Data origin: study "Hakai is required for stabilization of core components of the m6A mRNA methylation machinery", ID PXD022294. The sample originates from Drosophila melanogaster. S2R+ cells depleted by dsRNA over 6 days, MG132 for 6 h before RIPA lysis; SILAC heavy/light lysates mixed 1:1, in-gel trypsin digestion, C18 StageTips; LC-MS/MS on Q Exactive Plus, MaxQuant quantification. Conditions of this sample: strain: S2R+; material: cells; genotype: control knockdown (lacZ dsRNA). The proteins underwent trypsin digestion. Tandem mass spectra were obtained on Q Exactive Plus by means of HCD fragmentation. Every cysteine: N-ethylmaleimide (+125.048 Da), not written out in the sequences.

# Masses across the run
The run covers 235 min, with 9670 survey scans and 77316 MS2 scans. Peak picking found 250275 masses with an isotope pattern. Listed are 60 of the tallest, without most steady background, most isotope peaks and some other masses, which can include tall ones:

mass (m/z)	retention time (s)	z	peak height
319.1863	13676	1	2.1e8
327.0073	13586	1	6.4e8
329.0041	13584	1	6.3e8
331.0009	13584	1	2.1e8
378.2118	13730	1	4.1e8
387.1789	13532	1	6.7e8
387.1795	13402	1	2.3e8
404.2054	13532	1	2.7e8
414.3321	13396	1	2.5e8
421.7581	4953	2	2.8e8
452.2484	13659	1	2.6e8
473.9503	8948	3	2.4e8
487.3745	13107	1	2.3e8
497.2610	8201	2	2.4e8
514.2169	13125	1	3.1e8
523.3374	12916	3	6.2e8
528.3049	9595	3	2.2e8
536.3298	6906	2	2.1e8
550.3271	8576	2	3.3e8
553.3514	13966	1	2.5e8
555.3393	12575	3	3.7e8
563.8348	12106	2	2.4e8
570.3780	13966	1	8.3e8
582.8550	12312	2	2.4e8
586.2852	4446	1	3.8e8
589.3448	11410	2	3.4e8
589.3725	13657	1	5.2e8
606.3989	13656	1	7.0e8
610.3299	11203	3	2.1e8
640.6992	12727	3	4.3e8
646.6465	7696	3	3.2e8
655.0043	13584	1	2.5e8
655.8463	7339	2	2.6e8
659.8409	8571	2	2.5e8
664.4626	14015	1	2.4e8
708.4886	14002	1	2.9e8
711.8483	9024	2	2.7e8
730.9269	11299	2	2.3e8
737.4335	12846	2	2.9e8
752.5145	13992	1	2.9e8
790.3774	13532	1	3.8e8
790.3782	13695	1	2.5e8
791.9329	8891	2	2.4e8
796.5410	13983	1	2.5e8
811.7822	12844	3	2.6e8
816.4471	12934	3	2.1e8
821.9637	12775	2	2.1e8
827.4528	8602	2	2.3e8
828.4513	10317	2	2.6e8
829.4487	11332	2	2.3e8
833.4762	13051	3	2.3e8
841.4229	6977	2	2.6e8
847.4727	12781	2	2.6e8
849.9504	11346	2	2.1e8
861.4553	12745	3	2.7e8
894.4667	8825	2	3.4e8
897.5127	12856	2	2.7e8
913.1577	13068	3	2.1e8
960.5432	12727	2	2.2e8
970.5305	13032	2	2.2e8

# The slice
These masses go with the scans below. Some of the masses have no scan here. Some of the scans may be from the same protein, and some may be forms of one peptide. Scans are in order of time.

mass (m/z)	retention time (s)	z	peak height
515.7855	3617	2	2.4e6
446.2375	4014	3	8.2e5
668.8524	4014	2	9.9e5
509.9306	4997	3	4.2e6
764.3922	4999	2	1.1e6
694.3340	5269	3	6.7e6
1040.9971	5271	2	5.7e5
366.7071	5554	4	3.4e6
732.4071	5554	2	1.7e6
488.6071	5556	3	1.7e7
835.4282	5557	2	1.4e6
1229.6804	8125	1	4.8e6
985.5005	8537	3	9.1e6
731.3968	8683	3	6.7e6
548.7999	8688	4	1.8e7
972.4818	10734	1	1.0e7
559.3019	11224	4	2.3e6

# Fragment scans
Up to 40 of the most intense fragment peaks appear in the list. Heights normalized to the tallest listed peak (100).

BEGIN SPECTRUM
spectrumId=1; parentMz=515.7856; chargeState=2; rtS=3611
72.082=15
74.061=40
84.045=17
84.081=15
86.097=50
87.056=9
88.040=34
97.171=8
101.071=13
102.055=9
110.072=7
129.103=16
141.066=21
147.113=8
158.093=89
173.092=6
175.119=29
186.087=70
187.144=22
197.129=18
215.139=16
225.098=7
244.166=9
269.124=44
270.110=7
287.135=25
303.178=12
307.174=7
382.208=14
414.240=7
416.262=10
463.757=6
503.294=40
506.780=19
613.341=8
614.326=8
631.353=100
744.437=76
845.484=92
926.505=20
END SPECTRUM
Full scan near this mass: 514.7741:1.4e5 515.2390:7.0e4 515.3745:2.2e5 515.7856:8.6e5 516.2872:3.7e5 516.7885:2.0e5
Assignments: {"175.119": "y1 +R", "303.178": "y2 +Q", "416.262": "y3 +L", "503.294": "y4 +S", "631.353": "y5 +Q", "744.437": "y6 +I", "845.484": "y7 +T", "186.087": "b2 +NA", "287.135": "b3 +T", "613.341": "y5-H2O", "614.326": "y5-NH3", "307.174": "y5-H2O^2+", "414.240": "y7-H2O^2+", "269.124": "b3-H2O", "270.110": "b3-NH3", "382.208": "b4-H2O", "87.056": "a1", "158.093": "a2", "506.780": "parent-H2O^2+", "173.092": "internal-AT", "187.144": "internal-TI-CO", "197.129": "internal-TI-H2O", "215.139": "internal-TI", "74.061": "imm(T)", "84.045": "imm(Q-NH3)", "86.097": "imm(L/I)", "101.071": "imm(Q)"}
Candidate sequences: {"NATIQSLQR": "confident, 99%"}
Protein: Protein lava lamp (lva, Q8MSS1)

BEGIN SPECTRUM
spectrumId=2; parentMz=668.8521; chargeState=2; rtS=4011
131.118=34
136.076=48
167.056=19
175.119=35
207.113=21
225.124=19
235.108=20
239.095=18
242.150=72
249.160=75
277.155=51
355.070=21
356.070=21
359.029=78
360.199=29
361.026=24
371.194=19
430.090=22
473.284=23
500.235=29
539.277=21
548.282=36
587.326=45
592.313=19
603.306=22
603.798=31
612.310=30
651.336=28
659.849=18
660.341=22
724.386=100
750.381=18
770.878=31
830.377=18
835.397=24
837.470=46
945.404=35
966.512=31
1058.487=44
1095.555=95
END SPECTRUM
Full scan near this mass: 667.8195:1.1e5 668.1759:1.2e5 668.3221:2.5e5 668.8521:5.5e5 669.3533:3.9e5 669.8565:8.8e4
Assignments: {"175.119": "y1 +R", "360.199": "y3 +GQ", "473.284": "y4 +L", "587.326": "y5 +N", "724.386": "y6 +H", "837.470": "y7 +I", "966.512": "y8 +E", "1095.555": "y9 +E", "548.282": "y9^2+", "612.310": "y10^2+ +Q", "242.150": "b2 +LQ", "371.194": "b3 +E", "500.235": "b4 +E", "750.381": "b6 +IH", "539.277": "y9-H2O^2+", "603.306": "y10-H2O^2+", "603.798": "y10-NH3^2+", "225.124": "b2-NH3", "659.849": "parent-H2O^2+", "660.341": "parent-NH3^2+"}
Candidate sequences: {"LQEEIHNLGQR": "confident, 99%"}
Protein: Protein lava lamp (lva, Q8MSS1)

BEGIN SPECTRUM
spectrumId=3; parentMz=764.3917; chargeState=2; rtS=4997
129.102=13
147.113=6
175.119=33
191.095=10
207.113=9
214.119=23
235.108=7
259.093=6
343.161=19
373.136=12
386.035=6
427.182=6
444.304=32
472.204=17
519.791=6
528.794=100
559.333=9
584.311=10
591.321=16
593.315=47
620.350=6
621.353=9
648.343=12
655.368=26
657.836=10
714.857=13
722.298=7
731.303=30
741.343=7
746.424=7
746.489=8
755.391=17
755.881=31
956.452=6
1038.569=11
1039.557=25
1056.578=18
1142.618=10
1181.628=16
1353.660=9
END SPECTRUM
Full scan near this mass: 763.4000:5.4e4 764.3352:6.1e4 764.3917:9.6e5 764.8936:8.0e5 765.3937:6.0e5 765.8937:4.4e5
Assignments: {"175.119": "y1 +R", "444.304": "y3 +LR", "559.333": "y4 +D", "1056.578": "y9", "528.794": "y9^2+", "593.315": "y10^2+ +E", "657.836": "y11^2+ +E", "714.857": "y12^2+ +N", "214.119": "b2 +VN", "343.161": "b3 +E", "472.204": "b4 +E", "741.343": "b7 +PTA", "1353.660": "b12", "1038.569": "y9-H2O", "1039.557": "y9-NH3", "519.791": "y9-H2O^2+", "584.311": "y10-H2O^2+", "755.391": "parent-H2O^2+", "755.881": "parent-NH3^2+", "259.093": "internal-EE", "373.136": "internal-NEE"}
Candidate sequences: {"VNEEPTAVEDLRR": "confident, 99%"}
Protein: Protein lava lamp (lva, Q8MSS1)

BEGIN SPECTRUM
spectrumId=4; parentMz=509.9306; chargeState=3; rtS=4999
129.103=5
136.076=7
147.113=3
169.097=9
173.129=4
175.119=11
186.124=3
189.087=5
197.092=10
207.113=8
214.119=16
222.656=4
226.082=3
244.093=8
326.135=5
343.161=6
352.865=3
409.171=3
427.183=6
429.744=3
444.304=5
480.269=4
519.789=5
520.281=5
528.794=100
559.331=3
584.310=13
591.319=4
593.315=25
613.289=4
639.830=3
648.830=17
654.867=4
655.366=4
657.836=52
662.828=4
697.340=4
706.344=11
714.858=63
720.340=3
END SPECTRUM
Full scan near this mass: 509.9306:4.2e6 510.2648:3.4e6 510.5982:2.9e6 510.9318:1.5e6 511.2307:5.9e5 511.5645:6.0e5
The same neutral mass as scan 3, in a different charge state and at about the same time. Recurring here: scan 3's b3, y1, y3, y4, y9^2+, y10^2+, y11^2+ and y12^2+.
Assignments: {"175.119": "y1 +R", "444.304": "y3 +LR", "222.656": "y3^2+", "559.331": "y4 +D", "429.744": "y7^2+ +AVE", "480.269": "y8^2+ +T", "528.794": "y9^2+ +P", "593.315": "y10^2+ +E", "657.836": "y11^2+ +E", "714.858": "y12^2+ +N", "214.119": "b2 +VN", "343.161": "b3 +E", "519.789": "y9-H2O^2+", "520.281": "y9-NH3^2+", "584.310": "y10-H2O^2+", "648.830": "y11-H2O^2+", "706.344": "y12-NH3^2+", "197.092": "b2-NH3", "326.135": "b3-NH3", "186.124": "a2", "226.082": "internal-NE-H2O", "244.093": "internal-NE"}
Candidate sequences: {"VNEEPTAVEDLRR": "confident, 99%"}
Protein: Protein lava lamp (lva, Q8MSS1)

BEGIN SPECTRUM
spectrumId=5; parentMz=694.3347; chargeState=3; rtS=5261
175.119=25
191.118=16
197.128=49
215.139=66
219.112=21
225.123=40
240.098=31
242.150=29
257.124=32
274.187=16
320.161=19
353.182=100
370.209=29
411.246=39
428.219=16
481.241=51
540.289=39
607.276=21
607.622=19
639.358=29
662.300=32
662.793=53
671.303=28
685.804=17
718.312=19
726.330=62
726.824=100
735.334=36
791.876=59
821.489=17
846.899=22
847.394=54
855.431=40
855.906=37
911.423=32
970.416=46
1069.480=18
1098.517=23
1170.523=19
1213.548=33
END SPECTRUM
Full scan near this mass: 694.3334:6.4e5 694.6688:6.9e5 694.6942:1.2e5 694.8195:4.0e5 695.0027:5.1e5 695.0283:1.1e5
Assignments: {"175.119": "y1 +R", "274.187": "y2 +V", "411.246": "y3 +H", "540.289": "y4 +E", "639.358": "y5 +V", "855.431": "y7 +SE", "428.219": "y7^2+", "1098.517": "y9 +QD", "1213.548": "y10 +D", "607.276": "y10^2+", "671.303": "y11^2+ +Q", "735.334": "y12^2+ +Q", "791.876": "y13^2+ +L", "855.906": "y14^2+ +Q", "662.300": "y11-H2O^2+", "662.793": "y11-NH3^2+", "726.330": "y12-H2O^2+", "726.824": "y12-NH3^2+", "846.899": "y14-H2O^2+", "847.394": "y14-NH3^2+", "911.423": "y15-NH3^2+", "225.123": "b2-H2O", "353.182": "b3-H2O", "481.241": "b4-H2O", "215.139": "a2", "242.150": "internal-LQ", "257.124": "internal-QQ", "370.209": "internal-LQQ"}
Candidate sequences: {"ELQQLQQDQDSEVEHVR": "confident, 99%"}
Protein: Protein lava lamp (lva, Q8MSS1)

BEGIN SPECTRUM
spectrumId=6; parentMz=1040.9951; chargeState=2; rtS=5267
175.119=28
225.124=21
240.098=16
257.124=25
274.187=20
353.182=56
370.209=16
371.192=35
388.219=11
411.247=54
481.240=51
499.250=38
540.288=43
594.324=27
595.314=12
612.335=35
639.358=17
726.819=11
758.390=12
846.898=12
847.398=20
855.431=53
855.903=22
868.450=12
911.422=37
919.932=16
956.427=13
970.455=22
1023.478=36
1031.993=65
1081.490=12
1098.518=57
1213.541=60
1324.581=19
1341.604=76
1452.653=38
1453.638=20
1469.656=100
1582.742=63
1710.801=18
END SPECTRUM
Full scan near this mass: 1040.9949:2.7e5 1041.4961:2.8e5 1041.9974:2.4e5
Same neutral mass as scan 5, in a different charge state and at about the same time. Shared peaks include scan 5's y2, y3, y4, y5, y7, y9, y10 and y14^2+.
Assignments: {"175.119": "y1 +R", "274.187": "y2 +V", "411.247": "y3 +H", "540.288": "y4 +E", "639.358": "y5 +V", "855.431": "y7 +SE", "970.455": "y8 +D", "1098.518": "y9 +Q", "1213.541": "y10 +D", "1341.604": "y11 +Q", "1469.656": "y12 +Q", "1582.742": "y13 +L", "1710.801": "y14 +Q", "855.903": "y14^2+", "919.932": "y15^2+ +Q", "371.192": "b3 +ELQ", "499.250": "b4 +Q", "612.335": "b5 +L", "868.450": "b7 +QQ", "1081.490": "y9-NH3", "1324.581": "y11-NH3", "726.819": "y12-NH3^2+", "846.898": "y14-H2O^2+", "847.398": "y14-NH3^2+", "911.422": "y15-NH3^2+", "225.124": "b2-H2O", "353.182": "b3-H2O", "481.240": "b4-H2O", "594.324": "b5-H2O", "595.314": "b5-NH3", "1031.993": "parent-H2O^2+", "257.124": "internal-QQ", "370.209": "internal-LQQ"}
Candidate sequences: {"ELQQLQQDQDSEVEHVR": "confident, 99%"}
Protein: Protein lava lamp (lva, Q8MSS1)

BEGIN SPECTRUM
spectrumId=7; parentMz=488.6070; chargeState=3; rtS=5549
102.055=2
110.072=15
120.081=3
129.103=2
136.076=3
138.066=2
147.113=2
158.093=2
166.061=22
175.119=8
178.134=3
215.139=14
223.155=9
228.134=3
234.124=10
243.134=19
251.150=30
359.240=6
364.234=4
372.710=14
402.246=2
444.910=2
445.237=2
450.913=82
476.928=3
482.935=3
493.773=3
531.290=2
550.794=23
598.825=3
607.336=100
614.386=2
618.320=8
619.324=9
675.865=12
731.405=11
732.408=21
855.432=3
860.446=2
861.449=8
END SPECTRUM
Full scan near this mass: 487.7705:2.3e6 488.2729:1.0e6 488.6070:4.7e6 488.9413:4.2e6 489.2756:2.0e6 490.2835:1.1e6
Assignments: {"175.119": "y1 +R", "359.240": "y3 +AL", "372.710": "y6^2+ +NRD", "493.773": "y8^2+ +LE", "550.794": "y9^2+ +N", "607.336": "y10^2+ +L", "675.865": "y11^2+ +H", "450.913": "y11^3+", "251.150": "b2 +IH", "364.234": "b3 +L", "158.093": "y1-NH3", "598.825": "y10-NH3^2+", "223.155": "a2", "482.935": "parent-NH3^3+", "732.408": "parent^2+", "228.134": "internal-LN", "102.055": "imm(E)", "110.072": "imm(H)"}
Candidate sequences: {"IHLNLENRDALR": "confident, 99%"}
Protein: Protein lava lamp (lva, Q8MSS1)
Probable second peptide in the scan: IEISELNR, 2+, precursor 487.27. Ions: b2 243.134, y3 402.246, y4 531.290, y5 618.320, y6 731.405, y7 860.446

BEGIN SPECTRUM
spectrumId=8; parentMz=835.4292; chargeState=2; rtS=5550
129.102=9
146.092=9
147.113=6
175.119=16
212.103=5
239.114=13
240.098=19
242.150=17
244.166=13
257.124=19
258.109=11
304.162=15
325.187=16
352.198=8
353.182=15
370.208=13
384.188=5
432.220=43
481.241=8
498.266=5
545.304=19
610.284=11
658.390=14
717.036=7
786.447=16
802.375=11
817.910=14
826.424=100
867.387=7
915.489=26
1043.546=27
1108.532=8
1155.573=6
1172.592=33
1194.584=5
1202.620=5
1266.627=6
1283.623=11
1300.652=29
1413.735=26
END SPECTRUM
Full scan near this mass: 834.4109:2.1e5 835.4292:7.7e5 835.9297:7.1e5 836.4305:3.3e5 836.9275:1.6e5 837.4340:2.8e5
Assignments: {"175.119": "y1 +R", "304.162": "y2 +E", "432.220": "y3 +Q", "545.304": "y4 +I", "658.390": "y5 +L", "786.447": "y6 +Q", "915.489": "y7 +E", "1043.546": "y8 +Q", "1172.592": "y9 +E", "1300.652": "y10 +Q", "1413.735": "y11 +I", "257.124": "b2 +QQ", "370.208": "b3 +I", "498.266": "b4 +Q", "1155.573": "y9-NH3", "1283.623": "y10-NH3", "239.114": "b2-H2O", "240.098": "b2-NH3", "352.198": "b3-H2O", "353.182": "b3-NH3", "481.241": "b4-NH3", "610.284": "b5-NH3", "867.387": "b7-NH3", "1108.532": "b9-NH3", "826.424": "parent-H2O^2+", "242.150": "internal-QI", "258.109": "internal-QE"}
Candidate sequences: {"QQIQEQEQLIQER": "confident, 99%"}
Protein: Protein lava lamp (lva, Q8MSS1)

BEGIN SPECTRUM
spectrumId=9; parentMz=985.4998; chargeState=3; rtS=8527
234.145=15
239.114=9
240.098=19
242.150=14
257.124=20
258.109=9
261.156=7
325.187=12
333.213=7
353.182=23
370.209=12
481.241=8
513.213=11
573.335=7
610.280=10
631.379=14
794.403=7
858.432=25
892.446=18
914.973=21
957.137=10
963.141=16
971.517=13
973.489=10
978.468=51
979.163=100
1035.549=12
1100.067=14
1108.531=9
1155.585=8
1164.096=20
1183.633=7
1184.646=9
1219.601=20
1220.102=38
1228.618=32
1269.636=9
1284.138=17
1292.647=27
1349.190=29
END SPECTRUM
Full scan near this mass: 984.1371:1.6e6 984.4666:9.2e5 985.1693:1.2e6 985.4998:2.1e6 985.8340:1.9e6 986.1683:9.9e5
Assignments: {"234.145": "y2 +SK", "333.213": "y3 +V", "631.379": "y6 +ANL", "794.403": "y14^2+", "858.432": "y15^2+ +Q", "914.973": "y16^2+ +I", "971.517": "y17^2+ +L", "1035.549": "y18^2+ +Q", "1100.067": "y19^2+ +E", "1164.096": "y20^2+ +Q", "1228.618": "y21^2+ +E", "1292.647": "y22^2+ +Q", "1349.190": "y23^2+ +I", "257.124": "b2 +QQ", "370.209": "b3 +I", "1155.585": "y20-NH3^2+", "1219.601": "y21-H2O^2+", "1220.102": "y21-NH3^2+", "1284.138": "y22-NH3^2+", "239.114": "b2-H2O", "240.098": "b2-NH3", "353.182": "b3-NH3", "481.241": "b4-NH3", "610.280": "b5-NH3", "1108.531": "b9-NH3", "979.163": "parent-H2O^3+", "242.150": "internal-QI", "258.109": "internal-QE"}
Candidate sequences: {"QQIQEQEQLIQERDAELQDANLVSK with an M+1 precursor": "confident, 99%"}
Protein: Protein lava lamp (lva, Q8MSS1)

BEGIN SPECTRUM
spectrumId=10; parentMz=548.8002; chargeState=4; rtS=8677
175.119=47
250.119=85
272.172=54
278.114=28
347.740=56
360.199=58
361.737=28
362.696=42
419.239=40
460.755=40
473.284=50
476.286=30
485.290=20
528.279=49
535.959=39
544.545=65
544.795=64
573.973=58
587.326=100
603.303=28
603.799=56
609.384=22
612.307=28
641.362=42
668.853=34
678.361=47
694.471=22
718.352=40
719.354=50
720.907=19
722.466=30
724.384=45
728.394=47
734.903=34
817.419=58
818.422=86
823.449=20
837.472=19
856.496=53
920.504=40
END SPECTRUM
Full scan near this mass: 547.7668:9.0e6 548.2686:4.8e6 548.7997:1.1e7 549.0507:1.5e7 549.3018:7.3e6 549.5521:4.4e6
Against scan 2, the neutral mass is about 855.48 Da heavier. The peaks in common include scan 2's y1, y3, y4, y5, y6, y7 and y10^2+.
Assignments: {"175.119": "y1 +R", "360.199": "y3 +GQ", "473.284": "y4 +L", "587.326": "y5 +N", "724.384": "y6 +H", "362.696": "y6^2+", "837.472": "y7 +I", "419.239": "y7^2+", "612.307": "y10^2+ +QEE", "668.853": "y11^2+ +L", "528.279": "b4", "641.362": "b5 +I", "728.394": "b6 +S", "856.496": "b7 +K", "485.290": "b8^2+ +L", "678.361": "b11^2+ +QEE", "734.903": "b12^2+ +I", "535.959": "b13^3+ +H", "573.973": "b14^3+ +N", "603.303": "y10-H2O^2+", "603.799": "y10-NH3^2+", "476.286": "b8-H2O^2+", "544.545": "parent-NH3^4+", "544.795": "parent-NH3^4+ isotope"}
Candidate sequences: {"LREEISKLQEEIHNLGQR": "confident, 99%"}
Protein: Protein lava lamp (lva, Q8MSS1)

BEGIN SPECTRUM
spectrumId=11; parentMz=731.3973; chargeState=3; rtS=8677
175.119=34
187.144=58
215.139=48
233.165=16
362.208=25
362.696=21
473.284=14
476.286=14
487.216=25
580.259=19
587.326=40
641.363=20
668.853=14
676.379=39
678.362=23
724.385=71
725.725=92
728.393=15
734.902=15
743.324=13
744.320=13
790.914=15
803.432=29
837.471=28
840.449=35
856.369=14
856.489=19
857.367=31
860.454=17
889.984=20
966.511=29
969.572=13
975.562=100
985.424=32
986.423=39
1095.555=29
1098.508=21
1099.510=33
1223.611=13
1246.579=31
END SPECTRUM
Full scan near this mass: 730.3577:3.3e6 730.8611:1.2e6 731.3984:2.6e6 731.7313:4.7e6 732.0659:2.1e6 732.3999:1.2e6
The same neutral mass as scan 10, in a different charge state and at about the same time. Shared peaks include that scan's b12^2+, y1, y4, y5, y6, y6^2+, y7 and y11^2+.
Assignments: {"175.119": "y1 +R", "473.284": "y4 +LGQ", "587.326": "y5 +N", "724.385": "y6 +H", "362.696": "y6^2+", "837.471": "y7 +I", "966.511": "y8 +E", "1095.555": "y9 +E", "1223.611": "y10 +Q", "668.853": "y11^2+ +L", "641.363": "b5", "728.393": "b6 +S", "856.489": "b7 +K", "969.572": "b8 +L", "678.362": "b11^2+ +QEE", "734.902": "b12^2+ +I", "803.432": "b13^2+ +H", "860.454": "b14^2+ +N", "476.286": "b8-H2O^2+", "725.725": "parent-NH3^3+"}
Candidate sequences: {"LREEISKLQEEIHNLGQR": "confident, 99%"}
Protein: Protein lava lamp (lva, Q8MSS1)

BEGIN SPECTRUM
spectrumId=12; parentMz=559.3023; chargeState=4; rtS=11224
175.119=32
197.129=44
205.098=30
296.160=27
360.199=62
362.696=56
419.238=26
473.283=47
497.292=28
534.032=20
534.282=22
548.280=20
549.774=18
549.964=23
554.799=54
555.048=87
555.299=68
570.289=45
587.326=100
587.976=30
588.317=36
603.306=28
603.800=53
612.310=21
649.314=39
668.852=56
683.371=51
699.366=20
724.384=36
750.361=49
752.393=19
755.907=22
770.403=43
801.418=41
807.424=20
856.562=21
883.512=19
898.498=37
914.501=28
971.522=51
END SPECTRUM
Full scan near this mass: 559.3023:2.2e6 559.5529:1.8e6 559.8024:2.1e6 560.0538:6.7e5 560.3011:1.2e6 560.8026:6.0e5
Relative to scan 10, the neutral mass is about 42.01 Da heavier. The peaks in common include scan 10's y3, y4, y5, y6, y6^2+, y7^2+, y10^2+ and y11^2+. Moved by the same mass, divided by the ion's charge: that scan's b4 to 570.289, b5 to 683.371, b6 to 770.403, b7 to 898.498, b11^2+ to 699.366.
Assignments: {"175.119": "y1 +R", "360.199": "y3 +GQ", "473.283": "y4 +L", "587.326": "y5 +N", "724.384": "y6 +H", "362.696": "y6^2+", "419.238": "y7^2+ +I", "548.280": "y9^2+ +EE", "612.310": "y10^2+ +Q", "668.852": "y11^2+ +L", "570.289": "b4", "683.371": "b5 +I", "770.403": "b6 +S", "898.498": "b7 +K", "699.366": "b11^2+", "755.907": "b12^2+ +I", "549.964": "b13^3+ +H", "587.976": "b14^3+ +N", "603.306": "y10-H2O^2+", "603.800": "y10-NH3^2+", "752.393": "b6-H2O", "497.292": "b8-H2O^2+", "554.799": "parent-H2O^4+", "555.048": "parent-NH3^4+", "555.299": "parent-NH3^4+ isotope"}
Candidate sequences: {"(ac)-LREEISKLQEEIHNLGQR": "likely, 80%", "something else": "unlikely, 20%"}
Protein: Protein lava lamp (lva, Q8MSS1), if the peptide is right

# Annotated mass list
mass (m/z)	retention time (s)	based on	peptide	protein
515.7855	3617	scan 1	NATIQSLQR	lva
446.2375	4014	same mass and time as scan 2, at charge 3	LQEEIHNLGQR	lva
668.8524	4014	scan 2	LQEEIHNLGQR	lva
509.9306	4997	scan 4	VNEEPTAVEDLRR	lva
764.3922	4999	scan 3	VNEEPTAVEDLRR	lva
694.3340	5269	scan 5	ELQQLQQDQDSEVEHVR	lva
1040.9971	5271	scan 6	ELQQLQQDQDSEVEHVR	lva
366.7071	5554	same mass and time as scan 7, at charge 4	IHLNLENRDALR	lva
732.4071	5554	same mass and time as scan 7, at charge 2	IHLNLENRDALR	lva
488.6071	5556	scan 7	IHLNLENRDALR	lva
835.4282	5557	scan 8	QQIQEQEQLIQER	lva
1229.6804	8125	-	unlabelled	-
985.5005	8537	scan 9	QQIQEQEQLIQERDAELQDANLVSK with an M+1 precursor	lva
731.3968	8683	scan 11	LREEISKLQEEIHNLGQR	lva
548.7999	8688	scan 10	LREEISKLQEEIHNLGQR	lva
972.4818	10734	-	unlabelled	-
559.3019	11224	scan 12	(ac)-LREEISKLQEEIHNLGQR (uncertain)	lva, if the peptide is right

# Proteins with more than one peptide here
- Scans 1, 2, 3, 4, 5, 6, 7, 8, 9, 10 and 11: 8 peptides of Protein lava lamp (lva, Q8MSS1). These scans cover residues 1153-1164, 1168-1192, 1215-1245 and 1265-1290 of its 2779 residues. Scan 12 may belong here too.